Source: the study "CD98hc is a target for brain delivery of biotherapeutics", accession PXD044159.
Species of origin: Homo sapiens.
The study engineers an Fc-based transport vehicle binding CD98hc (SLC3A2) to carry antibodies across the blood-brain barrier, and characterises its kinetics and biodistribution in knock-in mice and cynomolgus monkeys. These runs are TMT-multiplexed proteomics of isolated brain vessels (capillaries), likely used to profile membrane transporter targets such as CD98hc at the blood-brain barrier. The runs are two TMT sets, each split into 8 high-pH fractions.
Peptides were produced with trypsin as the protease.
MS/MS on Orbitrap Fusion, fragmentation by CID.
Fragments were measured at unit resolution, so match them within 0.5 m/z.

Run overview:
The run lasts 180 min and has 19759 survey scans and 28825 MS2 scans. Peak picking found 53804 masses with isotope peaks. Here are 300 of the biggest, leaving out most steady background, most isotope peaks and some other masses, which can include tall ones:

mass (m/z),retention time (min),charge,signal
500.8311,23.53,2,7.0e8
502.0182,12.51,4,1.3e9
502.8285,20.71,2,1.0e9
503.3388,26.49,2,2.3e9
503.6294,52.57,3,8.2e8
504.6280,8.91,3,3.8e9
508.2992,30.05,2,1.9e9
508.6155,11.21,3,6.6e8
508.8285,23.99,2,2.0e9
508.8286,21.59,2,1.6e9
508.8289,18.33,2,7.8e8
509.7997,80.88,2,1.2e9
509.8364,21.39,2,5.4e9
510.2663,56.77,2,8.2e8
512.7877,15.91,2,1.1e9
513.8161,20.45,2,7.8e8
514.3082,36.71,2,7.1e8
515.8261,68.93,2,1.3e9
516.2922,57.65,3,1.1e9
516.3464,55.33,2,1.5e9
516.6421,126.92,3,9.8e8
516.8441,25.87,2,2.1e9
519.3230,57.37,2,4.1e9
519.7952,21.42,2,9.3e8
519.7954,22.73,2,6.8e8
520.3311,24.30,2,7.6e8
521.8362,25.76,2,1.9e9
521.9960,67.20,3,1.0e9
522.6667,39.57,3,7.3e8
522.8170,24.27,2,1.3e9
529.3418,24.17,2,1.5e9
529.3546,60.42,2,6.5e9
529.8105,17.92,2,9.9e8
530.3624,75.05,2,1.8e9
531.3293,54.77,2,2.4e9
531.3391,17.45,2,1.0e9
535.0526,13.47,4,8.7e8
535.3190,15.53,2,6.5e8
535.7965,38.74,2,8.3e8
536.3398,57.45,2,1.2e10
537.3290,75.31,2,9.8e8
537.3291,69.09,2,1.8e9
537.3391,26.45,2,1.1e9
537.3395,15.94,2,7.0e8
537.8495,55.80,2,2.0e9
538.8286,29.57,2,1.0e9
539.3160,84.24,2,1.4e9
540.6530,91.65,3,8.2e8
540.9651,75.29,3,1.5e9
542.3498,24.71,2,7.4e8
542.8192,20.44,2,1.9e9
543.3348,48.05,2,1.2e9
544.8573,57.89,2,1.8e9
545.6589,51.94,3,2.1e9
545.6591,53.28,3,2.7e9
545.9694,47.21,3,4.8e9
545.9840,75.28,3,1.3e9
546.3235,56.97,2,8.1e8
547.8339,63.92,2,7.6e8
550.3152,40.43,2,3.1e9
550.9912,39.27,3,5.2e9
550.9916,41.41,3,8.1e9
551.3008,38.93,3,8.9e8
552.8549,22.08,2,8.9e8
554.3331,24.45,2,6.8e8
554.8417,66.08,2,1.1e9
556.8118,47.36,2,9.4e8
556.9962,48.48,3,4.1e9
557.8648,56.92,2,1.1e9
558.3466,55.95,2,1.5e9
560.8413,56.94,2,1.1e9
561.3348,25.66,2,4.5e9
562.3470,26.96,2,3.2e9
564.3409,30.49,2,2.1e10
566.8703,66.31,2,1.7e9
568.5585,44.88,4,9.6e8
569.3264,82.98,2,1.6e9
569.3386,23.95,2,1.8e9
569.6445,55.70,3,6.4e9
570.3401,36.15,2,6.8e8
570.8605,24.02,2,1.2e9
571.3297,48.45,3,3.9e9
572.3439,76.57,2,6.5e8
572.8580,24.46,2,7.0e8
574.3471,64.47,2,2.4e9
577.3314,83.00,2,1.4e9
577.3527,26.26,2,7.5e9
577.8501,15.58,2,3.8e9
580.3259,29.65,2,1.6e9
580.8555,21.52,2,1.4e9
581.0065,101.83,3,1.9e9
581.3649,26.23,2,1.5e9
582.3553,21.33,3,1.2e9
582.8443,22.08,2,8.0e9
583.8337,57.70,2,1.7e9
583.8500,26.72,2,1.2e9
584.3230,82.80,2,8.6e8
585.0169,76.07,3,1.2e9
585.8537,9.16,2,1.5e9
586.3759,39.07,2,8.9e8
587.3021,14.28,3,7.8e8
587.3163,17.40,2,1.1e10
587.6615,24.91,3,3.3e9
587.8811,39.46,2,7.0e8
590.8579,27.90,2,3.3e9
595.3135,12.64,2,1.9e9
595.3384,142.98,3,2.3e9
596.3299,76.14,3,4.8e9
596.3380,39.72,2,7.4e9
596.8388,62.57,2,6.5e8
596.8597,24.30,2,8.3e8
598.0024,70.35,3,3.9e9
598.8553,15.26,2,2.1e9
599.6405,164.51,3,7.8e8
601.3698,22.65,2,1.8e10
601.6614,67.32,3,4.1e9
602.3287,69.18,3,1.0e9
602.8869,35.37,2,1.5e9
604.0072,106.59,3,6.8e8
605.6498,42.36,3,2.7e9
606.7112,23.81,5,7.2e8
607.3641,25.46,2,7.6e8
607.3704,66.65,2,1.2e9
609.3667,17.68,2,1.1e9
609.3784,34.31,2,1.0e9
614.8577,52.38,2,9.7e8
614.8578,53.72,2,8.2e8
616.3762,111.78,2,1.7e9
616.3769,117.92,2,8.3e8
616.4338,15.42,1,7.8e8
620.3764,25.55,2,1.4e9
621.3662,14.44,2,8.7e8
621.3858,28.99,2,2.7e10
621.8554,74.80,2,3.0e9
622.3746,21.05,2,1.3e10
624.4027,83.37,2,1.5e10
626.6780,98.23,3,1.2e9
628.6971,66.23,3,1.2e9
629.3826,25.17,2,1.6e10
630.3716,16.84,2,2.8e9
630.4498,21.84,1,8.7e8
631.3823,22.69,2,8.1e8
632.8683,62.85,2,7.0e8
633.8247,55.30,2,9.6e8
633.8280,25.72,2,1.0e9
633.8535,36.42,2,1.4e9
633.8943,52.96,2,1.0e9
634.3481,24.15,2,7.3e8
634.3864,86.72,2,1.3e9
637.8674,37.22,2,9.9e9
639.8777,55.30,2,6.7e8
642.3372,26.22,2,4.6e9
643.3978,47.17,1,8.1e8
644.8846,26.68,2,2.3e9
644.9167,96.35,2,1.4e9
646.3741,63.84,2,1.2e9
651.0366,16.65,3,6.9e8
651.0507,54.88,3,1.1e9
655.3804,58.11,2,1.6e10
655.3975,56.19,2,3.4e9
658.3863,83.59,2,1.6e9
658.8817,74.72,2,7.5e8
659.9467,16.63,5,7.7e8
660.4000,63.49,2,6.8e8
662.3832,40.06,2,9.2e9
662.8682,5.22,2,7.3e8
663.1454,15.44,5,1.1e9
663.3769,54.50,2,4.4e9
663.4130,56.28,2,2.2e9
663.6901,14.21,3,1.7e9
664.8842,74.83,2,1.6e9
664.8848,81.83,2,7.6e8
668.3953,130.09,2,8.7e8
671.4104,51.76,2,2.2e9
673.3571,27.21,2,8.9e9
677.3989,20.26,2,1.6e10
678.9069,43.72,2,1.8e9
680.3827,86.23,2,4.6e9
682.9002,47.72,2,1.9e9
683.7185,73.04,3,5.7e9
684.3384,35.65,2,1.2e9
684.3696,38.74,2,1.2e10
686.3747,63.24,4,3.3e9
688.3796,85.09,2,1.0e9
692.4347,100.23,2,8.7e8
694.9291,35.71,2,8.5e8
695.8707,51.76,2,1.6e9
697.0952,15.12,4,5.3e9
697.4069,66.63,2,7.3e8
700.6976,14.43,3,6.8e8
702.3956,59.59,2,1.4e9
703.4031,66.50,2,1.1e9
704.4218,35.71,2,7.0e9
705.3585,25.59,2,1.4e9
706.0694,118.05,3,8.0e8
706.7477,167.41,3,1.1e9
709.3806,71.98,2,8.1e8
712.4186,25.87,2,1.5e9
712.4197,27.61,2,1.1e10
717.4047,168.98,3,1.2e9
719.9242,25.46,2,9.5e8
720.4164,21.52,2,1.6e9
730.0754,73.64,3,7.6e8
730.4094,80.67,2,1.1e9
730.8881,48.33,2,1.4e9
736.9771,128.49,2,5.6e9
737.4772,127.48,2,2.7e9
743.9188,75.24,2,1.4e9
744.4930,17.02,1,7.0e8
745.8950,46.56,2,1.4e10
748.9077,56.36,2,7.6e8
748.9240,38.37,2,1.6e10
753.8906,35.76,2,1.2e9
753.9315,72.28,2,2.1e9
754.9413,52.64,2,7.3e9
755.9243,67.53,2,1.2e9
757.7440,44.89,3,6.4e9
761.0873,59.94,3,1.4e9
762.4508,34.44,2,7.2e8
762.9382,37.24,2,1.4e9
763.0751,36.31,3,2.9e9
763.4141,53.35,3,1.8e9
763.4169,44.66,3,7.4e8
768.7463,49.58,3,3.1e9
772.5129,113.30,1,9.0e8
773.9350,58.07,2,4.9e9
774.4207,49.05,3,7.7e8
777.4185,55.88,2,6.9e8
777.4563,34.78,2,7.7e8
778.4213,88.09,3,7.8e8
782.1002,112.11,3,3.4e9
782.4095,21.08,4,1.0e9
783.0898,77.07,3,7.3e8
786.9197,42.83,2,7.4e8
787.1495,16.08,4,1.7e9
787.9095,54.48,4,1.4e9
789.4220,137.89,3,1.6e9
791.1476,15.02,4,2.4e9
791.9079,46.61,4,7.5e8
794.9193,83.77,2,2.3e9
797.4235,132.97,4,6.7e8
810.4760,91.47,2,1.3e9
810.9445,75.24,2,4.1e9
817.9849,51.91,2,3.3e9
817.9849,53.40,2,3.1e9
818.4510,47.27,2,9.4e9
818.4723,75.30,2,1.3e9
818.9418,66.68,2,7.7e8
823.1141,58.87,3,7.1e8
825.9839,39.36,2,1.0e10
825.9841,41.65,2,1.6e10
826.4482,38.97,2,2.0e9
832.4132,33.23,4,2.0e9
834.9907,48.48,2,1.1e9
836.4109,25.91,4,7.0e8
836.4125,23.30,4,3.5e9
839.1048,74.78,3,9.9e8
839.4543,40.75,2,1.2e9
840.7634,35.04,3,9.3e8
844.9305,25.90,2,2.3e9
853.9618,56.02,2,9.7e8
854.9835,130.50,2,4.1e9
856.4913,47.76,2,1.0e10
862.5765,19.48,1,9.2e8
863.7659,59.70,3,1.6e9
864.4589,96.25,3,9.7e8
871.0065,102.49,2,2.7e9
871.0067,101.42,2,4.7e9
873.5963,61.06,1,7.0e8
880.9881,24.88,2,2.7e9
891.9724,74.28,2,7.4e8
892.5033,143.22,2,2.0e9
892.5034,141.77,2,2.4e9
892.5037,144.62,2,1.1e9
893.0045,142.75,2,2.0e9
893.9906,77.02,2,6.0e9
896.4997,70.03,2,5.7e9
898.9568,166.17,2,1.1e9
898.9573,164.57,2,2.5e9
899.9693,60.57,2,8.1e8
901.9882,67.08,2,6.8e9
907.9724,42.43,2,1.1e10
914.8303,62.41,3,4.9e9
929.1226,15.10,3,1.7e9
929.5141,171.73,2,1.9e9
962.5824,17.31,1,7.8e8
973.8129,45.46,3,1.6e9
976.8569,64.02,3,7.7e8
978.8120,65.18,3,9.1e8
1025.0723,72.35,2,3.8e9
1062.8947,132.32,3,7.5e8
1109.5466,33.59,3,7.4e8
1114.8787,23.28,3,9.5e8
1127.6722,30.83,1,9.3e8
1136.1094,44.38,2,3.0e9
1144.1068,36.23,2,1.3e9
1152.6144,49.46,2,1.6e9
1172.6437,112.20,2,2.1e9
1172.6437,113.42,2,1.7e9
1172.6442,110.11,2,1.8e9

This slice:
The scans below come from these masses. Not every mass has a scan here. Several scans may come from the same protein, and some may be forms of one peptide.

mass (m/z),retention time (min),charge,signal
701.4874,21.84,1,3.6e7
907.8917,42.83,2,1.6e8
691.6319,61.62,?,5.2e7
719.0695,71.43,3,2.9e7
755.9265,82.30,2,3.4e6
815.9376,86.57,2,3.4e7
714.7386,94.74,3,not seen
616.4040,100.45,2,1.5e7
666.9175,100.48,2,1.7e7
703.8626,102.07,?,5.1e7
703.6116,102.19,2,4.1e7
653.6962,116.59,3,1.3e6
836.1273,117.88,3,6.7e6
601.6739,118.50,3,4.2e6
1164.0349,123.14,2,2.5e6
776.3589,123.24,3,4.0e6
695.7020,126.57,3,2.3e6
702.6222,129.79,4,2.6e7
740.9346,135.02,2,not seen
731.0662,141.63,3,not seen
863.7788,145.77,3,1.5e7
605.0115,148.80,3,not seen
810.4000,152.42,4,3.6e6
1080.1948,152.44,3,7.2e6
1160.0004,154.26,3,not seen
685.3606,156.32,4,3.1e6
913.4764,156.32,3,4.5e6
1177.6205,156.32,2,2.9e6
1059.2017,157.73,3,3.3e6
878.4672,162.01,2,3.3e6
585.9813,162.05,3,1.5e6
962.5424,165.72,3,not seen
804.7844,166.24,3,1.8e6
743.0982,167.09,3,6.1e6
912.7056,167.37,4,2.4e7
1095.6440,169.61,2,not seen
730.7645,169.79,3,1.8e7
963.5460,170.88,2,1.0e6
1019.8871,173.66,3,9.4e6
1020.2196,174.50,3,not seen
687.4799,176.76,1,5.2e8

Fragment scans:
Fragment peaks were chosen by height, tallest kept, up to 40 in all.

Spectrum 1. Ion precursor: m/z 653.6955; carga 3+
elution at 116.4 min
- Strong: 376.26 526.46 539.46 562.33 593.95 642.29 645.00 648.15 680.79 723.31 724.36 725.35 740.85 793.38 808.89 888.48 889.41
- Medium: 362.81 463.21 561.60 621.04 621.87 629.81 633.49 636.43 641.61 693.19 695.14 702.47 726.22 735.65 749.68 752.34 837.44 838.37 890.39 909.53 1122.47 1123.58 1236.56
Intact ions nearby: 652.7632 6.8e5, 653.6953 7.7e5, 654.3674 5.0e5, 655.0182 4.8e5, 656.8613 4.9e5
Leading candidate: [TMT6plex]-VPIYEGYALPHAIMR (confidence 80%)
From: Actin, aortic smooth muscle (ACTA2, P62736) (or a close relative), if the peptide is right
Fragment assignments:
y6^2 362.81
b7^2 526.46
b3 539.46
b8^2 561.60
y11^2 629.81
b4 702.47
y6 724.36
b11^2 735.65
y7 837.44
b6 888.48
b8 1122.47
b8 iso1 1123.58

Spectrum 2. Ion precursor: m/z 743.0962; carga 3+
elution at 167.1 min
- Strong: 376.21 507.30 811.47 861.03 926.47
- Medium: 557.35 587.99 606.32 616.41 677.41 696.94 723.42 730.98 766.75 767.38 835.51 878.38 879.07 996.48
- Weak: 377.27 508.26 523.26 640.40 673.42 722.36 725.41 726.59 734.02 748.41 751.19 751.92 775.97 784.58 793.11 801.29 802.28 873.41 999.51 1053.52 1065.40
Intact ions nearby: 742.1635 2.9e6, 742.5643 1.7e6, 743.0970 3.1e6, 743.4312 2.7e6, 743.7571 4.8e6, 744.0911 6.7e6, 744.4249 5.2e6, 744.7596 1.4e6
Leading candidate: [TMT6plex]-TLIPGDGIGPEISAAVMK[TMT6plex] (confidence 99%)
From: Isocitrate dehydrogenase [NAD] subunit alpha, mitochondrial (IDH3A, P50213)
Fragment assignments:
y1 376.21
y1 iso1 377.27
y2 507.30
y2 iso1 508.26
b3 557.35
y9^2 587.99
y3 606.32
y10^2 616.41
b11^2 640.40
y4 677.41
b12^2 696.94
y5 748.41
b14-H2O^2 766.75
b14^2 775.97
b15^2 811.47
y6 835.51
b16^2 861.03
b17^2 926.47
b8 996.48
b9 1053.52

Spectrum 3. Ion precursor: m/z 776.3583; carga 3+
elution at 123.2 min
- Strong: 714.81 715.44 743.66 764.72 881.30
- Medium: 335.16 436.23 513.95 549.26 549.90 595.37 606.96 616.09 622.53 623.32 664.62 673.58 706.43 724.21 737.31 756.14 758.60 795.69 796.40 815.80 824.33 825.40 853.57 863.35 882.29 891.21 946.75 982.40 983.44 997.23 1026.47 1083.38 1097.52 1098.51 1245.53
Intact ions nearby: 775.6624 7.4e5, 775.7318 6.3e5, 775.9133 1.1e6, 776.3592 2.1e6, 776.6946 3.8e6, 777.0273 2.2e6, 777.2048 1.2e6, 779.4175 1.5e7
Leading candidate: [TMT6plex]-AFFPNGYAFTTGSDDATC[Carbamidomethyl]R (confidence 99%)
From: Guanine nucleotide-binding protein G(I)/G(S)/G(T) subunit beta-2 (GNB2, P62879)
Fragment assignments:
y2 335.16
y3 436.23
b7^2 513.95
b8^2 549.26
b3 595.37
y11-H2O^2 606.96
y11^2 616.09
b10^2 673.58
b11-H2O^2 714.81
y6 737.31
b12-H2O^2 743.66
y7 824.33
y7 iso1 825.40
b14^2 853.57
y8-H2O or b6 863.35
y8 881.30
y8 iso1 882.29
b16^2 946.75
y9 982.40
y9 iso1 983.44
b17^2 997.23
b7 1026.47
y10 1083.38
b8 1097.52
b8 iso1 1098.51

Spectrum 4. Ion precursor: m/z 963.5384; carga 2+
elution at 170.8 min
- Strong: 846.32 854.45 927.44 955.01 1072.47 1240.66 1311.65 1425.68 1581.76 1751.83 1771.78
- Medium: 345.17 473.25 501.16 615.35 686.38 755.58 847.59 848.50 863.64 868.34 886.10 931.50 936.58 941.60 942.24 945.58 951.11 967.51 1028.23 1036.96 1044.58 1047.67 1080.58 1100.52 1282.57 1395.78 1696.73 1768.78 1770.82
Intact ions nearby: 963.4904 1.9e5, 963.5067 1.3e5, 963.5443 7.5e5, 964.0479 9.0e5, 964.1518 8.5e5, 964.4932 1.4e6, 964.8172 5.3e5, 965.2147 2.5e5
Leading candidate: [TMT6plex]-DGVNAC[Carbamidomethyl]ILPLLQIDR (confidence 99%)
From: Transient receptor potential cation channel subfamily V member 2 (TRPV2, Q9Y5S1)
Fragment assignments:
b1 345.17
a3 473.25
b3 501.16
b4 615.35
b5 686.38
b6 846.32
y7 854.45
prec-H2O^2 955.01
y8 967.51
b8 1072.47
y9 1080.58
y10 1240.66
b10 1282.57
y11 1311.65
b11 1395.78
y12 1425.68
y14 1581.76
b14 1751.83

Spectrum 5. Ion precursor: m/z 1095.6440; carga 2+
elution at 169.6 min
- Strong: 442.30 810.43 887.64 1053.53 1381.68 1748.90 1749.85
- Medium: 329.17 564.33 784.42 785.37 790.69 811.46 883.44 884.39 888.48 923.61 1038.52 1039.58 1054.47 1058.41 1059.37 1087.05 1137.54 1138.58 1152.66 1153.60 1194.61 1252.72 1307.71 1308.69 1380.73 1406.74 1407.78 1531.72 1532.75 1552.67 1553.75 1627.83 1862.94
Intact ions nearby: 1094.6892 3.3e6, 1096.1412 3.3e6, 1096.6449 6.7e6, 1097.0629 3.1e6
Leading candidate: [TMT6plex]-VLPVGDEVVGIVGYTSK[TMT6plex] (confidence 99%)
From: 5'-nucleotidase (NT5E, P21589)
Fragment assignments:
b1 329.17
b2 442.30
y3 564.33
y5 784.42
y5 iso1 785.37
b6 810.43
b6 iso1 811.46
y6 883.44
y6 iso1 884.39
b8 1038.52
b8 iso1 1039.58
y8 1053.53
b9 1137.54
y9 1152.66
b10 1194.61
b11 1307.71
y11 1380.73
b12 1406.74
y13 1552.67
y15 1748.90

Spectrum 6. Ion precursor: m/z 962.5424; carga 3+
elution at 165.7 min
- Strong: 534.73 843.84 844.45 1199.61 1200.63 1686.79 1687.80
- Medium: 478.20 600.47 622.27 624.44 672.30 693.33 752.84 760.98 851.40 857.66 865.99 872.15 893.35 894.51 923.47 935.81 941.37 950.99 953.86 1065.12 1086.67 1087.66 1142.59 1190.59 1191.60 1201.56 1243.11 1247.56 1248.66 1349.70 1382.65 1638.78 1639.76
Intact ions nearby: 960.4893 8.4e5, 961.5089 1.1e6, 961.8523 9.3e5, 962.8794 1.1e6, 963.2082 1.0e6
Leading candidate: [TMT6plex]-TGGVQTVTLIPGDGIGPEISAAVM[Oxidation]K[TMT6plex] (confidence 90%)
From: Isocitrate dehydrogenase [NAD] subunit alpha, mitochondrial (IDH3A, P50213)
Fragment assignments:
b10^2 600.47
y3 622.27
y10^2 624.44
b5 672.30
y4 693.33
y15^2 843.84
y6 851.40
b9 1086.67
b9 iso1 1087.66
y9 1190.59
b10 1199.61
b10 iso1 1200.63
y10 1247.56
y10 iso1 1248.66
b15 1638.78
b15 iso1 1639.76
y15 1686.79
y15 iso1 1687.80

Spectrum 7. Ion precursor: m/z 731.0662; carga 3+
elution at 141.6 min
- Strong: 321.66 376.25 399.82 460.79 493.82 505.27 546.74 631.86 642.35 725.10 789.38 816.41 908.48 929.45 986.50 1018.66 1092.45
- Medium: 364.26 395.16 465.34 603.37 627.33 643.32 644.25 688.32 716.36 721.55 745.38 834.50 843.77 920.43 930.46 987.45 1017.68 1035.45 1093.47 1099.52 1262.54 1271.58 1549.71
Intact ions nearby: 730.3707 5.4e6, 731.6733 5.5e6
Leading candidate: [TMT6plex]-DVTVTAIGIGDMFHEK[TMT6plex] (confidence 99%)
From: Collagen alpha-2(VI) chain (COL6A2, P12110)
Fragment assignments:
y3^2 321.66
y1 376.25
y4^2 395.16
y5^2 460.79
b7^2 465.34
b8^2 493.82
y2 505.27
y7^2 546.74
y8^2 603.37
b11-H2O^2 or b4-NH3 627.33
y9^2 631.86
y3 642.35
y3 iso1 643.32
b4 644.25
y10^2 688.32
prec-H2O^3 725.10
b5 745.38
y4 789.38
b6 816.41
b14^2 843.77
b15^2 908.48
y5 920.43
b7 929.45
b7 iso1 930.46
b8 986.50
b8 iso1 987.45
y6 1035.45
y7 1092.45
y7 iso1 1093.47
b9 1099.52
y9 1262.54
b11 1271.58
b13 1549.71

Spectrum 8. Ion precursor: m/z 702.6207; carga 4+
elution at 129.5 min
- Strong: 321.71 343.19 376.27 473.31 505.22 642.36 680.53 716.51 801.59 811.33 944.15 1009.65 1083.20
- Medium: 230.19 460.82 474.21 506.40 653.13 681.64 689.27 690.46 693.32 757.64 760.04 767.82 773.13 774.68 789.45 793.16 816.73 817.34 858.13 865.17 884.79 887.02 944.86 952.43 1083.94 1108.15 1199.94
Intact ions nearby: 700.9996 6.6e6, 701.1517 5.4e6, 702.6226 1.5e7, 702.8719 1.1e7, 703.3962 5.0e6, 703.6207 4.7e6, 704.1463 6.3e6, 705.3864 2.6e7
Leading candidate: [TMT6plex]-ALC[Carbamidomethyl]DRDVTVTAIGIGDMFHEK[TMT6plex] via the M+1 peak (confidence 90%)
From: Collagen alpha-2(VI) chain (COL6A2, P12110)
Fragment assignments:
y3^2 321.71
y1 376.27
y5^2 460.82
y2 505.22
y2 iso1 506.40
y3 642.36
b4 689.27
b11^2 716.51
b12^2 773.13
y12^2 774.68
y4 789.45
b13^2 801.59
b20^3 811.33
b14^2 858.13
b16^2 944.15
b17^2 1009.65
b18^2 1083.20
y18-H2O^2 1108.15

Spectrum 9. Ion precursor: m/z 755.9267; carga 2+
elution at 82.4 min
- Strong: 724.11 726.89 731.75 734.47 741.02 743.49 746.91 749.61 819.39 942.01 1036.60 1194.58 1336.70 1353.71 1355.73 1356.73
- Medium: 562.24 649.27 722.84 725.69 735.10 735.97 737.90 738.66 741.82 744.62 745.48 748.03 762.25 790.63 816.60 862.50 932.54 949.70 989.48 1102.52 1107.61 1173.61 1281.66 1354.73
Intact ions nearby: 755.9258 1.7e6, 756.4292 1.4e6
Leading candidate: [TMT6plex]-SSASSLGLGLAYR (confidence 99%)
From: Alpha-internexin (INA, Q16352)
Fragment assignments:
b4 562.24
b5 649.27
prec-H2O^2 746.91
y7 749.61
b7 819.39
y8 862.50
b8 932.54
b9 989.48
y10 1036.60
b10 1102.52
y11 1107.61
b11 1173.61
y12 1194.58
b12 1336.70

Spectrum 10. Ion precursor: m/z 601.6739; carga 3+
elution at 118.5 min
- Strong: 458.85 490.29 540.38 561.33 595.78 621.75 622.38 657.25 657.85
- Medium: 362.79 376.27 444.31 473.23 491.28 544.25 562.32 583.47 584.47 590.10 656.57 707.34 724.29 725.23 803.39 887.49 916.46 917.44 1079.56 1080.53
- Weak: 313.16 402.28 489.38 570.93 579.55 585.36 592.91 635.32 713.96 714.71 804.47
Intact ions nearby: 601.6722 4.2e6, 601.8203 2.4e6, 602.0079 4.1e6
Leading candidate: [TMT6plex]-FLAYM[Oxidation]EDRRK[TMT6plex] (confidence 95%)
From: Chromodomain-helicase-DNA-binding protein 8 (CHD8, Q9HCK8)
Fragment assignments:
b4^2 362.79
y1 376.27
y4^2 402.28
b2-NH3 473.23
b2 490.29
b2 iso1 491.28
y6^2 540.38
b3 561.33
b3 iso1 562.32
prec-H2O^3 595.78
y7^2 621.75
y8^2 657.25
y9^2 713.96
b4 724.29
b4 iso1 725.23
y4 803.39
y4 iso1 804.47
y6 1079.56
y6 iso1 1080.53

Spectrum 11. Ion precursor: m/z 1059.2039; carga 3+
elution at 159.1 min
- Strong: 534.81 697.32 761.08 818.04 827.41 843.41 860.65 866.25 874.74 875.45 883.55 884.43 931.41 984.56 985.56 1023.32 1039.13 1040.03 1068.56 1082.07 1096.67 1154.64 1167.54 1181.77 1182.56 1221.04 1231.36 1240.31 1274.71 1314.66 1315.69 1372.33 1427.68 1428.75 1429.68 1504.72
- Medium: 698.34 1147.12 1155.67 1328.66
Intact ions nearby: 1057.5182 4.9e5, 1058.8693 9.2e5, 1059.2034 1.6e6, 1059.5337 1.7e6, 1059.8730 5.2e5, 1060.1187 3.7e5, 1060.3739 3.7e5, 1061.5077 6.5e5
Leading candidate: [TMT6plex]-ADQ[Deamidated]ELMTYSHDNIIC[Carbamidomethyl]GITSVSFSK[TMT6plex] (confidence 55%) / [TMT6plex]-ADQELMTYSHDN[Deamidated]IIC[Carbamidomethyl]GITSVSFSK[TMT6plex] (confidence 15%)
The doubt is over which residue is modified.
From: Guanine nucleotide-binding protein G(I)/G(S)/G(T) subunit beta-1 (GNB1, P62873), if the peptide is right
Fragment assignments, assuming the first:
y4 697.32
y4 iso1 698.34
b13^2 874.74
y6 883.55
b14^2 931.41
y7 984.56
b16^2 1040.03
b17^2 1096.67
b18^2 1147.12
y9 1154.64
y9 iso1 1155.67
b20^2 1240.31
y10 1314.66
y10 iso1 1315.69
y11 1427.68

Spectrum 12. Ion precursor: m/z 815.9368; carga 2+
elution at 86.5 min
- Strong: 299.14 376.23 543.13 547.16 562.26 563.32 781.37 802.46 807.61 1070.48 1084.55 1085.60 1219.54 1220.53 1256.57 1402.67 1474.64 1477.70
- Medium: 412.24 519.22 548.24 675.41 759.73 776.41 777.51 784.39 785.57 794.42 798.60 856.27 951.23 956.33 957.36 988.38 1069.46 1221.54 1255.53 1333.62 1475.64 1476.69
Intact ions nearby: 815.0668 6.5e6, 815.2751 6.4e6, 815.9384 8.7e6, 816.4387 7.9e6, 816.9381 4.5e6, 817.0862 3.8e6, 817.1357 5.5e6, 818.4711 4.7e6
Leading candidate: not identified

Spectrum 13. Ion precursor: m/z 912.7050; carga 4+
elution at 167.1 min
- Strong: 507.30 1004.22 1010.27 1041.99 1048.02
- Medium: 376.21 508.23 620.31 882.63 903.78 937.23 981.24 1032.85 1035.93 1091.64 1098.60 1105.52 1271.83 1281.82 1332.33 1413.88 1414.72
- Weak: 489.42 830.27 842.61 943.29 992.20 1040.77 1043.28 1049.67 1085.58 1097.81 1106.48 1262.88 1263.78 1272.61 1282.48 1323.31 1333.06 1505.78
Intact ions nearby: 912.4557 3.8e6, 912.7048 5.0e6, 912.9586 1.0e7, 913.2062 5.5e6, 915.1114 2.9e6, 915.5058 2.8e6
Leading candidate: [TMT6plex]-C[Carbamidomethyl]PETLFQPSFIGMESAGIHETTYNSIMK[TMT6plex] via the M+1 peak (confidence 80%)
From: Actin, aortic smooth muscle (ACTA2, P62736) (or a close relative), if the peptide is right
Fragment assignments:
y1 376.21
y2 507.30
y2 iso1 508.23
y3 620.31
b5 830.27
b16-H2O^2 1004.22
b17^2 1041.99
y17^2 1049.67
y7 1085.58
b7 1105.52
b7 iso1 1106.48
y21^2 1271.83
b21^2 1281.82
b22^2 1332.33
b23^2 1413.88

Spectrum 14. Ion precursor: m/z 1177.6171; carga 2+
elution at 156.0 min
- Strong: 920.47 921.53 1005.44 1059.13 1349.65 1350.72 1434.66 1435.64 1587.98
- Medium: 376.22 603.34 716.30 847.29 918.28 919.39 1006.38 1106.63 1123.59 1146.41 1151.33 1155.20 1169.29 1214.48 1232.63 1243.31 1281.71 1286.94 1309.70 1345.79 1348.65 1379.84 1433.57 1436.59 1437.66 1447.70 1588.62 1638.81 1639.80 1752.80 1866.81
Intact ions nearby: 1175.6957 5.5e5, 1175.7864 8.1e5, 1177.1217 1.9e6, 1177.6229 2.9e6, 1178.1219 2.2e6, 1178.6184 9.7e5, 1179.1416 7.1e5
Leading candidate: [TMT6plex]-GPAFNMASPESDFGIN[Deamidated]LK[TMT6plex] (confidence 25%) / [TMT6plex]-GPAFNMASPESDFGINLK[TMT6plex] via the M+1 peak (confidence 15%)
Either deamidation, or the instrument picked a heavier isotope.
From: Neuroblast differentiation-associated protein AHNAK (AHNAK, Q09666), if the peptide is right
Fragment assignments, assuming the first:
y1 376.22
b5 716.30
b6 847.29
b7 918.28
y6 921.53
b8 1005.44
b8 iso1 1006.38
y8-NH3 1106.63
y8 1123.59
b10-NH3 1214.48
y10 1349.65
y10 iso1 1350.72
b12 1433.57
y13 1638.81
y14 1752.80

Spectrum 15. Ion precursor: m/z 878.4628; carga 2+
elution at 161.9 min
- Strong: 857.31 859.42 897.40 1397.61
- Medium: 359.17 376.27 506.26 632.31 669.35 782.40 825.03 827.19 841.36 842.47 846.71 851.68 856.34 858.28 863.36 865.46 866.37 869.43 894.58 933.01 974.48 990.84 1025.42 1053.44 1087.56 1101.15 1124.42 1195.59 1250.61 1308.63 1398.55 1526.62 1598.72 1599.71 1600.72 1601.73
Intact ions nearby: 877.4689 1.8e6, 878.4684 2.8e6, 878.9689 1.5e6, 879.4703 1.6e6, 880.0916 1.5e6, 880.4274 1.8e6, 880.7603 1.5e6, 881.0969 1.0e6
Leading candidate: [TMT6plex]-EFYLDQVALSWR (confidence 99%)
From: Collagen alpha-2(VI) chain (COL6A2, P12110)
Fragment assignments:
b1 359.17
b2 506.26
y5 632.31
b3 669.35
b4 782.40
y7-H2O 841.36
y7 859.42
b5 897.40
y8 974.48
b6 1025.42
y9 1087.56
b7 1124.42
b8 1195.59
y10 1250.61
b9 1308.63
y11 1397.61
y11 iso1 1398.55

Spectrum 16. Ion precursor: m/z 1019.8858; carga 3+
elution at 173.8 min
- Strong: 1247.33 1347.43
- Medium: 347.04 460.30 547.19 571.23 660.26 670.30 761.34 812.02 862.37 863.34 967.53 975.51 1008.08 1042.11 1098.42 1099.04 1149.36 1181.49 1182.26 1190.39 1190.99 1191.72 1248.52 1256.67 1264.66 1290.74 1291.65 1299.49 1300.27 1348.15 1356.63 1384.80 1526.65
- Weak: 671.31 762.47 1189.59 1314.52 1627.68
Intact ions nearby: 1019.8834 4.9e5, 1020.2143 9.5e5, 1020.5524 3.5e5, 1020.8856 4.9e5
Leading candidate: [TMT6plex]-QNVVPTVLALGSDVDMDVLTTLSLGDR (confidence 90%)
From: Collagen alpha-2(VI) chain (COL6A2, P12110)
Fragment assignments:
y3 347.04
y4 460.30
y5 547.19
b3 571.23
y6 660.26
b4 670.30
b4 iso1 671.31
y7 761.34
b14^2 812.02
y8 862.37
y8 iso1 863.34
b7 967.53
y9 975.51
b18^2 1042.11
b19^2 1099.04
b20^2 1149.36
y11 1189.59
b22-H2O^2 1247.33
b22^2 1256.67
b10 1264.66
b23-H2O^2 1290.74
b23^2 1299.49
b24-H2O^2 1347.43
b24^2 1356.63
b25^2 1384.80

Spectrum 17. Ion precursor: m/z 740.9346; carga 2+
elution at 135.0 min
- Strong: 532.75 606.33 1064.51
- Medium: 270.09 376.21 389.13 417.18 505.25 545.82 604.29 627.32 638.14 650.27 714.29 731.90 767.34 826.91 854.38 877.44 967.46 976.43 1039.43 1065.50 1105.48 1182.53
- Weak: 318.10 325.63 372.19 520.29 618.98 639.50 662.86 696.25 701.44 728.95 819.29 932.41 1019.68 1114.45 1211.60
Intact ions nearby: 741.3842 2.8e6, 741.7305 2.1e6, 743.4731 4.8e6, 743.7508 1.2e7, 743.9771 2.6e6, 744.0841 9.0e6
Leading candidate: VGIFPISYVEK[TMT6plex] (confidence 99%)
From: Sorbin and SH3 domain-containing protein 2 (SORBS2, O94875)
Fragment assignments:
b3 270.09
y1 376.21
a4 389.13
b4 417.18
y2 505.25
y7^2 532.75
y3 604.29
y8^2 606.33
b6 627.32
y9^2 662.86
b7-H2O 696.25
b7 714.29
prec-H2O^2 731.90
y4 767.34
y5 854.38
b8 877.44
y6 967.46
b9 976.43
y7 1064.51
y7 iso1 1065.50
b10 1105.48
y8 1211.60

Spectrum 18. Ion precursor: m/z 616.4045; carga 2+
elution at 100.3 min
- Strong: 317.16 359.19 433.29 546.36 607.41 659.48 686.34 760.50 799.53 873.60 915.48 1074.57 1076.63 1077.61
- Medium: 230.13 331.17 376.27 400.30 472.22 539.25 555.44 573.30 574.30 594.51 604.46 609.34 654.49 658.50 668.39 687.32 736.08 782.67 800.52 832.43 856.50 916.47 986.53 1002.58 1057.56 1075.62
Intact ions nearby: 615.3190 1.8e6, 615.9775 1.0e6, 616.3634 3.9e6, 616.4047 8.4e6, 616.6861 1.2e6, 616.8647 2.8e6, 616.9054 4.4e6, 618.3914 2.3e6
Leading candidate: [TMT6plex]-ELTLLGK[TMT6plex] (confidence 99%)
From: Transcription factor A, mitochondrial (TFAM, Q00059)
Fragment assignments:
a1 331.17
b1 359.19
y1 376.27
y2 433.29
b2 472.22
y3 546.36
b3-H2O 555.44
b3 573.30
b3 iso1 574.30
prec-H2O^2 607.41
y4 659.48
b4-H2O 668.39
b4 686.34
y5 760.50
b5 799.53
b5 iso1 800.52
b6 856.50
y6 873.60

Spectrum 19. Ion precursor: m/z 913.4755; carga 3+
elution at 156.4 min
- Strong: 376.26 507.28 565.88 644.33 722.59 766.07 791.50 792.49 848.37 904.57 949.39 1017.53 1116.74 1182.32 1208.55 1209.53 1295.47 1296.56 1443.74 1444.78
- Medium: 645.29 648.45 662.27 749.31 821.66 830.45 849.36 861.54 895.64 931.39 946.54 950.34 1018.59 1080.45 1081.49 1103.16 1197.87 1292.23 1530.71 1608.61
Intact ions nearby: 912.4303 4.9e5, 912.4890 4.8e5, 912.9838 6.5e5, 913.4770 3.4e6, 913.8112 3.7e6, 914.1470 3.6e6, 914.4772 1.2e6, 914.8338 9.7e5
Leading candidate: [TMT6plex]-DTSESVTMQSPTDILLFHMK[TMT6plex] (confidence 99%)
From: Collagen alpha-2(VI) chain (COL6A2, P12110)
Fragment assignments:
y1 376.26
y2 507.28
y7^2 565.88
y3 644.33
y3 iso1 645.29
b10^2 648.45
b4 662.27
y10^2 722.59
b5 749.31
y11^2 766.07
y4 791.50
y4 iso1 792.49
y12^2 or b6-H2O 830.45
b6 848.37
b6 iso1 849.36
b14^2 861.54
y13^2 895.64
y5 904.57
b7-H2O 931.39
b7 949.39
b7 iso1 950.34
y6 1017.53
y6 iso1 1018.59
b8 1080.45
b8 iso1 1081.49
b18^2 1116.74
b19^2 1182.32
y19^2 1197.87
b9 1208.55
b9 iso1 1209.53
b10 1295.47
b10 iso1 1296.56
y10 1443.74
y10 iso1 1444.78
y11 1530.71
b13 1608.61

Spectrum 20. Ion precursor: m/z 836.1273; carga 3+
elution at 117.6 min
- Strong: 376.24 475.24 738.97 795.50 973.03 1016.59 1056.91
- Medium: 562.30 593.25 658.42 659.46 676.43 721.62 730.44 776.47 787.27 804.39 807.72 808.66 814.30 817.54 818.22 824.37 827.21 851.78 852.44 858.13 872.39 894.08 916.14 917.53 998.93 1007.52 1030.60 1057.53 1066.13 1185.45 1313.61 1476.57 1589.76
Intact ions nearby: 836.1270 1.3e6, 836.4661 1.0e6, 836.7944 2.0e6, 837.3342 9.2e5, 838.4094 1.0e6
Leading candidate: [TMT6plex]-GTQDQIQNAQYLLQNSVK[TMT6plex] (confidence 99%)
From: Heterogeneous nuclear ribonucleoprotein K (HNRNPK, P61978)
Fragment assignments:
y1 376.24
y2 475.24
y3 562.30
b9^2 593.25
y4-H2O 658.42
y4 676.43
b11^2 738.97
b12^2 795.50
y5 804.39
y12^2 818.22
b13^2 851.78
b6 872.39
b14^2 916.14
y6 917.53
b15^2 973.03
b16-H2O^2 1007.52
b16^2 1016.59
y7 1030.60
b17-H2O^2 1056.91
b17^2 1066.13
b9 1185.45
b10 1313.61
b11 1476.57
b12 1589.76

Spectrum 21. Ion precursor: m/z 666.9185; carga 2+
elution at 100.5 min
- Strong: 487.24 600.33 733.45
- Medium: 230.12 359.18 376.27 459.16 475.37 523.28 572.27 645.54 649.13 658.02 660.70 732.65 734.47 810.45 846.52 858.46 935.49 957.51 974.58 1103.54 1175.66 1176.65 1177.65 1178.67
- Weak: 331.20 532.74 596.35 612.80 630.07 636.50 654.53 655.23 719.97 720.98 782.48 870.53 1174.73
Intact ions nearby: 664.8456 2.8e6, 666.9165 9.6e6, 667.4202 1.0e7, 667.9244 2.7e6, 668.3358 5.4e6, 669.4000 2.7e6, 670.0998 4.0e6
Leading candidate: [TMT6plex]-EQLPIFK[TMT6plex] (confidence 99%)
From: Transcription factor A, mitochondrial (TFAM, Q00059)
Fragment assignments:
a1 331.20
b1 359.18
y1 376.27
a2 459.16
b2 487.24
y2 523.28
a3 572.27
b3 600.33
y3 636.50
prec-H2O^2 658.02
y4 733.45
y4 iso1 734.47
a5 782.48
b5 810.45
y5 846.52
b6 957.51
y6 974.58

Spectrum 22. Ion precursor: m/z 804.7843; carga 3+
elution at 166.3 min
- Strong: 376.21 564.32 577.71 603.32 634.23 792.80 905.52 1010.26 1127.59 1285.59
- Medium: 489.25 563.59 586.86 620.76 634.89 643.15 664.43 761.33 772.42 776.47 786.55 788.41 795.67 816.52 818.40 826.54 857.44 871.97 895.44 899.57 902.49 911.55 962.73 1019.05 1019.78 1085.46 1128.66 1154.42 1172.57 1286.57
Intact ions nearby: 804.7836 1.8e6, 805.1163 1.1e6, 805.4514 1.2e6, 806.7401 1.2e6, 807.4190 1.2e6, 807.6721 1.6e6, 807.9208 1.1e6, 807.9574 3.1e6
Leading candidate: TPSFGISAPQVSIPDVNVNLK[TMT6plex] (confidence 90%)
From: Neuroblast differentiation-associated protein AHNAK (AHNAK, Q09666)
Fragment assignments:
y1 376.21
y2 489.25
y8^2 564.32
b12-H2O^2 577.71
b12^2 586.86
y3 603.32
y9^2 620.76
b13-H2O^2 634.23
b13^2 643.15
y10^2 664.43
b8 761.33
y5 816.52
y13^2 826.54
b18^2 or y15^2 905.52
b19^2 962.73
b20-H2O^2 1010.26
b20^2 1019.05
b11 1085.46
y8 1127.59
y8 iso1 1128.66
b12 1172.57
b13 1285.59
b13 iso1 1286.57

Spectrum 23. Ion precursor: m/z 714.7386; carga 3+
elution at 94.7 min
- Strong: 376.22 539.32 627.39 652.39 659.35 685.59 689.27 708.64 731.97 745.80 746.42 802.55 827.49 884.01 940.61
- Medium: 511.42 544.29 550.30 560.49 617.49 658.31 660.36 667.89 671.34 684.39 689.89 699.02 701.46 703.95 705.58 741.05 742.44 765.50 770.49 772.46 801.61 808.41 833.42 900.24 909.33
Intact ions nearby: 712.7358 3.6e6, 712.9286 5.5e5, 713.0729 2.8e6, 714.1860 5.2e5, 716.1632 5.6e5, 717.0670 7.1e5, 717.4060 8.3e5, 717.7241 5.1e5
Leading candidate: VYLLYRPGHYDILYK[TMT6plex] (confidence 99%)
From: Ubiquitin thioesterase OTUB1 (OTUB1, Q96FW1)
Fragment assignments:
y1 or b3 376.22
y2 539.32
b9^2 550.30
y13^3 627.39
y3 or b5 652.39
y9^2 667.89
b11^2 689.27
prec-H2O^3 708.64
y10^2 or b12^2 745.80
y4 765.50
b13^2 802.55
b6 808.41
y11^2 827.49
y12^2 or b14^2 884.01
y13^2 940.61

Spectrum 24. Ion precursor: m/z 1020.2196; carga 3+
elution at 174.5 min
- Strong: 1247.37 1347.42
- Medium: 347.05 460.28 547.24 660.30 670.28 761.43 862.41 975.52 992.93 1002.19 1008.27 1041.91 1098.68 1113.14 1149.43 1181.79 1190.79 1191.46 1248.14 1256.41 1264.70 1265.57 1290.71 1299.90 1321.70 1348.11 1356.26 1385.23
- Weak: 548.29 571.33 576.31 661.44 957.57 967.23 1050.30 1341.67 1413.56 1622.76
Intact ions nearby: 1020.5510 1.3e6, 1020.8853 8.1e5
Leading candidate: [TMT6plex]-QNVVPTVLALGSDVDMDVLTTLSLGDR via the M+1 peak (confidence 40%)
From: Collagen alpha-2(VI) chain (COL6A2, P12110), if the peptide is right
Fragment assignments:
y3 347.05
y4 460.28
y5 547.24
y5 iso1 548.29
b3 571.33
b9^2 576.31
y6 660.30
y6 iso1 661.44
b4 670.28
y7 761.43
y8 862.41
y9-H2O 957.57
y9 975.52
b17^2 992.93
b18^2 1041.91
b19^2 1098.68
b20^2 1149.43
b21-H2O^2 1190.79
b22-H2O^2 1247.37
b22^2 1256.41
b10 1264.70
b10 iso1 1265.57
b23-H2O^2 1290.71
b23^2 1299.90
b11 1321.70
y26-H2O^2 1341.67
b24-H2O^2 1347.42
b24^2 1356.26
b25^2 1385.23
b14 1622.76

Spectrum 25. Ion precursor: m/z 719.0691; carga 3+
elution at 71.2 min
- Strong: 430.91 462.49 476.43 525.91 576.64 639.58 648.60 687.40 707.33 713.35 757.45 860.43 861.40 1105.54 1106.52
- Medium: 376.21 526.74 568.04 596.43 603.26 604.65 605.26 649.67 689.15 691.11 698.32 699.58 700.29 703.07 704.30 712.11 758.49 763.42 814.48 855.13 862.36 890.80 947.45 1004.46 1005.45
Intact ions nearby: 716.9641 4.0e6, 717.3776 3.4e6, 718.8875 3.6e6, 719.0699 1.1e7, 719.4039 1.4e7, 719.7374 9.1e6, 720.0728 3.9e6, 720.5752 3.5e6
Leading candidate: [TMT6plex]-VVITDGHVTGSPC[Carbamidomethyl]GGIK[TMT6plex] (confidence 99%)
From: Collagen alpha-2(VI) chain (COL6A2, P12110)
Fragment assignments:
y1 376.21
y6^2 430.91
b7^2 476.43
b8^2 525.91
b9^2 or y15^3 576.64
y4 or y10^2 603.26
b10^2 605.26
b11^2 648.60
y12^2 700.29
prec-H2O^3 713.35
b5 or y13^2 757.45
y5 763.42
b6 814.48
y6 860.43
y6 iso1 861.40
b16^2 890.80
y7 947.45
y8 1004.46
y9 1105.54
y9 iso1 1106.52

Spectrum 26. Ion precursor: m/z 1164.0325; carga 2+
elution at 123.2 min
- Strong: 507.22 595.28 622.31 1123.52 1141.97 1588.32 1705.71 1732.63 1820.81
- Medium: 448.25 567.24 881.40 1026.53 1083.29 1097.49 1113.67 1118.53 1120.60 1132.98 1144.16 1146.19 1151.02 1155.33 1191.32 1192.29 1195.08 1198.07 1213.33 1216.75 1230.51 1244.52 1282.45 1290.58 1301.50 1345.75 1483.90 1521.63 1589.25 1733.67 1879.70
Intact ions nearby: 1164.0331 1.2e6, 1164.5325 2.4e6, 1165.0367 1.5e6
The same neutral mass as scan 3, in a different charge state and at about the same time. The peaks in common include scan 3's b3, b7, b8, y8 and y10.
Leading candidate: [TMT6plex]-AFFPNGYAFTTGSDDATC[Carbamidomethyl]R (confidence 99%)
From: Guanine nucleotide-binding protein G(I)/G(S)/G(T) subunit beta-2 (GNB2, P62879)
Fragment assignments:
b2 448.25
y4 507.22
a3 567.24
b3 595.28
y5 622.31
y8 881.40
b7 1026.53
y10 1083.29
b8 1097.49
y11-NH3 1213.33
y11 1230.51
b9 1244.52
y12 1301.50
b10 1345.75
y14 1521.63
b14 1705.71
y16 1732.63
y16 iso1 1733.67
b15 1820.81
y17 1879.70

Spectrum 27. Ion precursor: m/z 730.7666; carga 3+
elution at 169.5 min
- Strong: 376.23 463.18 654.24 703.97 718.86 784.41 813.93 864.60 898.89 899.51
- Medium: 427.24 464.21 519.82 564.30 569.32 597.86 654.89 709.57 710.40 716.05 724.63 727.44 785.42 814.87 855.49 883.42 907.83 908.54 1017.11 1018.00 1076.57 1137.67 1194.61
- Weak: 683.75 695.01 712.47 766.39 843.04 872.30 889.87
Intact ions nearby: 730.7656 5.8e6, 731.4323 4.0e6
The same neutral mass as scan 5, at another charge and at about the same time. Shared peaks include that scan's b9, b10, y3, y5 and y6.
Leading candidate: [TMT6plex]-VLPVGDEVVGIVGYTSK[TMT6plex] (confidence 99%)
From: 5'-nucleotidase (NT5E, P21589)
Fragment assignments:
y1 376.23
y2 463.18
y2 iso1 464.21
b8^2 519.82
y3 564.30
b9^2 569.32
b10^2 597.86
b11^2 654.24
b12-H2O^2 695.01
b12^2 703.97
prec-H2O^3 724.63
y4 727.44
y5-H2O 766.39
y5 784.41
y5 iso1 785.42
b14^2 813.93
b15-H2O^2 855.49
b15^2 864.60
y6 883.42
b16-H2O^2 898.89
b16^2 907.83
b9 1137.67
b10 1194.61

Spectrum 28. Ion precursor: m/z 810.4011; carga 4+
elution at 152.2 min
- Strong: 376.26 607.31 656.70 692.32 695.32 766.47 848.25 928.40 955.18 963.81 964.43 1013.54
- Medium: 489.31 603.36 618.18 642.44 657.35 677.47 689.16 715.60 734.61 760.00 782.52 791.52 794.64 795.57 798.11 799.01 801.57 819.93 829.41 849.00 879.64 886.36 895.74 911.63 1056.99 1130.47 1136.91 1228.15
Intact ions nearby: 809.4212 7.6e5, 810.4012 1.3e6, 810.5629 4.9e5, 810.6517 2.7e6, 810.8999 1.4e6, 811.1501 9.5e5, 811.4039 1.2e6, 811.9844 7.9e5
Leading candidate: [TMT6plex]-C[Carbamidomethyl]AYAPSGNYVAC[Carbamidomethyl]GGLDNIC[Carbamidomethyl]SIYNLK[TMT6plex] (confidence 99%)
From: Guanine nucleotide-binding protein G(I)/G(S)/G(T) subunit beta-1 (GNB1, P62873) (or a close relative)
Fragment assignments:
y1 376.26
y2 489.31
y3 603.36
b9^2 or b3-NH3 607.31
y9^2 677.47
b11^2 692.32
b4 695.32
y4 766.47
y11^2 791.52
y12^2 819.93
b14^2 829.41
y13^2 848.25
y5 879.64
b15^2 886.36
y14^2 928.40
y15^2 963.81
y16^2 1013.54
b18^2 1056.99
b19^2 1136.91
b21-H2O^2 1228.15

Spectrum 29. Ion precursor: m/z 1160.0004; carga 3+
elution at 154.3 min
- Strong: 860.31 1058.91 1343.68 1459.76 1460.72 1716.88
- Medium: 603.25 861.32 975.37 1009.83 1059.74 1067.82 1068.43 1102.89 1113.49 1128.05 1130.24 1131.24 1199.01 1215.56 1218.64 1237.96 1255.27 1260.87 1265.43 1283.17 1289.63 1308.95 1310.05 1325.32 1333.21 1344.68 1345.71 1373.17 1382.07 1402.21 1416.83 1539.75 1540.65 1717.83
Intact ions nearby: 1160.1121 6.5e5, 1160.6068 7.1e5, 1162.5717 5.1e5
Leading candidate: [TMT6plex]-GGK[TMT6plex]PGLTIQAPQLEVSVPSANIEGLEGK[TMT6plex] via the M+1 peak (confidence 50%)
From: Neuroblast differentiation-associated protein AHNAK (AHNAK, Q09666), if the peptide is right
Fragment assignments:
b13^2 860.31
b17^2 1067.82
y22^2 1255.27
b22^2 1308.95
y11 1343.68
y11 iso1 1344.68
b23^2 1373.17
b10 1382.07
b24^2 1402.21

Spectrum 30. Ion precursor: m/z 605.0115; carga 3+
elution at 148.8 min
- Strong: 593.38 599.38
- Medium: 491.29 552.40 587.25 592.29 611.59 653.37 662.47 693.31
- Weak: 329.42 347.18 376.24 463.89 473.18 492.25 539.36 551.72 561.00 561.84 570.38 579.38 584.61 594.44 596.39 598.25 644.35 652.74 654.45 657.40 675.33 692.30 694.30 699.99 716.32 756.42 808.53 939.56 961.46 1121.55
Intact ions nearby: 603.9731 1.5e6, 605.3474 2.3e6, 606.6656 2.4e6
Leading candidate: [TMT6plex]-LIIWDSYTTN[Deamidated]K[TMT6plex] (confidence 65%)
From: Guanine nucleotide-binding protein G(I)/G(S)/G(T) subunit beta-1 (GNB1, P62873) (or a close relative), if the peptide is right
Fragment assignments:
y4^2 347.18
y1 376.24
y2-H2O 473.18
y2 491.29
y2 iso1 492.25
b7^2 561.00
y3 592.29
prec-H2O^3 599.38
b8^2 611.59
y4-H2O 675.33
y4 693.31

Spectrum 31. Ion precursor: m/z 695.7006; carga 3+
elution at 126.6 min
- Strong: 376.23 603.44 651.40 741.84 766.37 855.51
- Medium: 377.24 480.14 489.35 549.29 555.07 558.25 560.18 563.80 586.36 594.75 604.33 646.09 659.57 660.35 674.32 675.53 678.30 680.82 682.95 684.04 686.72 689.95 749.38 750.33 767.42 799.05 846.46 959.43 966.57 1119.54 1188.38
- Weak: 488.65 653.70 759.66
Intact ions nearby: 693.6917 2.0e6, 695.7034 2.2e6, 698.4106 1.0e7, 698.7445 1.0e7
Compared with scan 28, the neutral mass is about 1153.50 Da lighter. The peaks in common include that scan's y1, y2, y3 and y4. Moved by the same mass, divided by the ion's charge: that scan's b18^2 to 480.14 (b7^2 here), b19^2 to 560.18 (b8^2 here).
Leading candidate: [TMT6plex]-C[Carbamidomethyl]GGLDNIC[Carbamidomethyl]SIYNLK[TMT6plex] (confidence 99%)
From: Guanine nucleotide-binding protein G(I)/G(S)/G(T) subunit beta-1 (GNB1, P62873) (or a close relative)
Fragment assignments:
y1 376.23
y1 iso1 377.24
b7^2 480.14
y2 489.35
b8^2 560.18
y7^2 563.80
y3-NH3 586.36
b9-H2O^2 594.75
y3 603.44
y3 iso1 604.33
b10-H2O^2 651.40
b10^2 660.35
b11^2 741.84
y4-NH3 749.38
y4-NH3 iso1 750.33
y4 766.37
y4 iso1 767.42
b12^2 799.05
b6 or b13-H2O^2 846.46
b13^2 855.51
b7 959.43
y6 966.57
b8 1119.54

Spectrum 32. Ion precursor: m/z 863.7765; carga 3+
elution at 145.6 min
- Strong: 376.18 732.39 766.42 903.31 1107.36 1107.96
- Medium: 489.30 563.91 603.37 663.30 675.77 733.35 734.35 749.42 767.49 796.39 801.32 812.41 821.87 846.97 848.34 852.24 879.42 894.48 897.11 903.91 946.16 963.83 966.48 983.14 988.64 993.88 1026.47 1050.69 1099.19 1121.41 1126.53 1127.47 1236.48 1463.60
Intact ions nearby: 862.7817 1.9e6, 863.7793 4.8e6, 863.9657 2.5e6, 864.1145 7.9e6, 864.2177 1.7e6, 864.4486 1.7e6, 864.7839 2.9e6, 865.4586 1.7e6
Against scan 31, this peptide measures about 504.23 Da heavier. Recurring here: that scan's y1, y2, y3, y4, y6 and y7^2. Shifted by that mass, divided by the ion's charge: scan 31's b7 to 1463.60 (b12 here), b7^2 to 732.39 (b12^2 here), b8^2 to 812.41 (b13^2 here), b11^2 to 993.88 (b16^2 here), b12^2 to 1050.69 (b17^2 here).
Leading candidate: [TMT6plex]-GNYVAC[Carbamidomethyl]GGLDNIC[Carbamidomethyl]SIYNLK[TMT6plex] (confidence 99%)
From: Guanine nucleotide-binding protein G(I)/G(S)/G(T) subunit beta-1 (GNB1, P62873) (or a close relative)
Fragment assignments:
y1 376.18
y2 489.30
y7^2 563.91
y3 603.37
b4 663.30
b11^2 675.77
b12^2 732.39
b5 734.35
y4-NH3 749.42
y4 766.42
y4 iso1 767.49
b13^2 812.41
b14-H2O^2 846.97
y13^2 848.34
y5 879.42
b6 894.48
b15-H2O^2 903.31
y15^2 963.83
y6 966.48
b16^2 993.88
b17^2 1050.69
b18^2 1107.36
b9 1121.41
y7 1126.53
y7 iso1 1127.47
b10 1236.48
b12 1463.60

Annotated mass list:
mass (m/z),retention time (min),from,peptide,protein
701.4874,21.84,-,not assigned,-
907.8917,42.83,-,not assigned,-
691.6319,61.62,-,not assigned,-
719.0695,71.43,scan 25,[TMT6plex]-VVITDGHVTGSPC[Carbamidomethyl]GGIK[TMT6plex],COL6A2
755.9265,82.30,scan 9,[TMT6plex]-SSASSLGLGLAYR,INA
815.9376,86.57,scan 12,not assigned,-
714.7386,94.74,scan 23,VYLLYRPGHYDILYK[TMT6plex],OTUB1
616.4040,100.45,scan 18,[TMT6plex]-ELTLLGK[TMT6plex],TFAM
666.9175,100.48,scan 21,[TMT6plex]-EQLPIFK[TMT6plex],TFAM
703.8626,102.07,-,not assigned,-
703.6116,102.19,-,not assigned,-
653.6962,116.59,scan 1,[TMT6plex]-VPIYEGYALPHAIMR (uncertain),"ACTA2 (or a close relative), if the peptide is right"
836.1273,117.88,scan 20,[TMT6plex]-GTQDQIQNAQYLLQNSVK[TMT6plex],HNRNPK
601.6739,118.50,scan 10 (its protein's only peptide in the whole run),[TMT6plex]-FLAYM[Oxidation]EDRRK[TMT6plex],CHD8 (rests on one peptide)
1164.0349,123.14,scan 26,[TMT6plex]-AFFPNGYAFTTGSDDATC[Carbamidomethyl]R,GNB2
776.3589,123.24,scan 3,[TMT6plex]-AFFPNGYAFTTGSDDATC[Carbamidomethyl]R,GNB2
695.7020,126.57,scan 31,[TMT6plex]-C[Carbamidomethyl]GGLDNIC[Carbamidomethyl]SIYNLK[TMT6plex],GNB1 (or a close relative)
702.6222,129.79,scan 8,[TMT6plex]-ALC[Carbamidomethyl]DRDVTVTAIGIGDMFHEK[TMT6plex] via the M+1 peak,COL6A2
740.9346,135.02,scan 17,VGIFPISYVEK[TMT6plex],SORBS2
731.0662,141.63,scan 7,[TMT6plex]-DVTVTAIGIGDMFHEK[TMT6plex],COL6A2
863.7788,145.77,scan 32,[TMT6plex]-GNYVAC[Carbamidomethyl]GGLDNIC[Carbamidomethyl]SIYNLK[TMT6plex],GNB1 (or a close relative)
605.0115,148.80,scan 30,[TMT6plex]-LIIWDSYTTN[Deamidated]K[TMT6plex] (uncertain),"GNB1 (or a close relative), if the peptide is right"
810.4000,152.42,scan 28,[TMT6plex]-C[Carbamidomethyl]AYAPSGNYVAC[Carbamidomethyl]GGLDNIC[Carbamidomethyl]SIYNLK[TMT6plex],GNB1 (or a close relative)
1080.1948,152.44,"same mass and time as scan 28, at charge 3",[TMT6plex]-C[Carbamidomethyl]AYAPSGNYVAC[Carbamidomethyl]GGLDNIC[Carbamidomethyl]SIYNLK[TMT6plex],GNB1 (or a close relative)
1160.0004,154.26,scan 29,[TMT6plex]-GGK[TMT6plex]PGLTIQAPQLEVSVPSANIEGLEGK[TMT6plex] via the M+1 peak (uncertain),"AHNAK, if the peptide is right"
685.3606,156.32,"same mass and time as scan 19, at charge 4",[TMT6plex]-DTSESVTMQSPTDILLFHMK[TMT6plex],COL6A2
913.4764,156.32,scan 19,[TMT6plex]-DTSESVTMQSPTDILLFHMK[TMT6plex],COL6A2
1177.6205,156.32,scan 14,[TMT6plex]-GPAFNMASPESDFGIN[Deamidated]LK[TMT6plex] (only a guess),"AHNAK, if the peptide is right"
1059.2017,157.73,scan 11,[TMT6plex]-ADQ[Deamidated]ELMTYSHDNIIC[Carbamidomethyl]GITSVSFSK[TMT6plex] (uncertain),"GNB1, if the peptide is right"
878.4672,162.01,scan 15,[TMT6plex]-EFYLDQVALSWR,COL6A2
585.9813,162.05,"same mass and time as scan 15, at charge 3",[TMT6plex]-EFYLDQVALSWR,COL6A2
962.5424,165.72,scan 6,[TMT6plex]-TGGVQTVTLIPGDGIGPEISAAVM[Oxidation]K[TMT6plex],IDH3A
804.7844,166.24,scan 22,TPSFGISAPQVSIPDVNVNLK[TMT6plex],AHNAK
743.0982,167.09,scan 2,[TMT6plex]-TLIPGDGIGPEISAAVMK[TMT6plex],IDH3A
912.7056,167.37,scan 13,[TMT6plex]-C[Carbamidomethyl]PETLFQPSFIGMESAGIHETTYNSIMK[TMT6plex] via the M+1 peak (uncertain),"ACTA2 (or a close relative), if the peptide is right"
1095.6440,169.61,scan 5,[TMT6plex]-VLPVGDEVVGIVGYTSK[TMT6plex],NT5E
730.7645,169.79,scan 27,[TMT6plex]-VLPVGDEVVGIVGYTSK[TMT6plex],NT5E
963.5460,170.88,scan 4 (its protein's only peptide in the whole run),[TMT6plex]-DGVNAC[Carbamidomethyl]ILPLLQIDR,TRPV2 (rests on one peptide)
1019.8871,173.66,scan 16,[TMT6plex]-QNVVPTVLALGSDVDMDVLTTLSLGDR,COL6A2
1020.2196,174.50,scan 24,[TMT6plex]-QNVVPTVLALGSDVDMDVLTTLSLGDR via the M+1 peak (only a guess),"COL6A2, if the peptide is right"
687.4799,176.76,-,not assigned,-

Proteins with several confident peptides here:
- Scans 2 and 6: 2 peptides of Isocitrate dehydrogenase [NAD] subunit alpha, mitochondrial (IDH3A, P50213). These scans cover residues 28-52 of its 366 residues.
- Scans 7, 8, 15, 16, 19 and 25: 6 peptides of Collagen alpha-2(VI) chain (COL6A2, P12110). These scans cover residues 52-71, 84-95, 158-174, 746-766 and 967-993 of its 1019 residues. Scan 24 may belong here too.
- Scans 18 and 21: 2 peptides of Transcription factor A, mitochondrial (TFAM, Q00059). These scans cover residues 63-69 and 148-154 of its 246 residues.
- Scans 28, 31 and 32: 3 peptides of Guanine nucleotide-binding protein G(I)/G(S)/G(T) subunit beta-1 (GNB1, P62873). These scans cover residues 103-127 of its 340 residues. Each could also come from a close relative. Scans 11 and 30 may belong here too.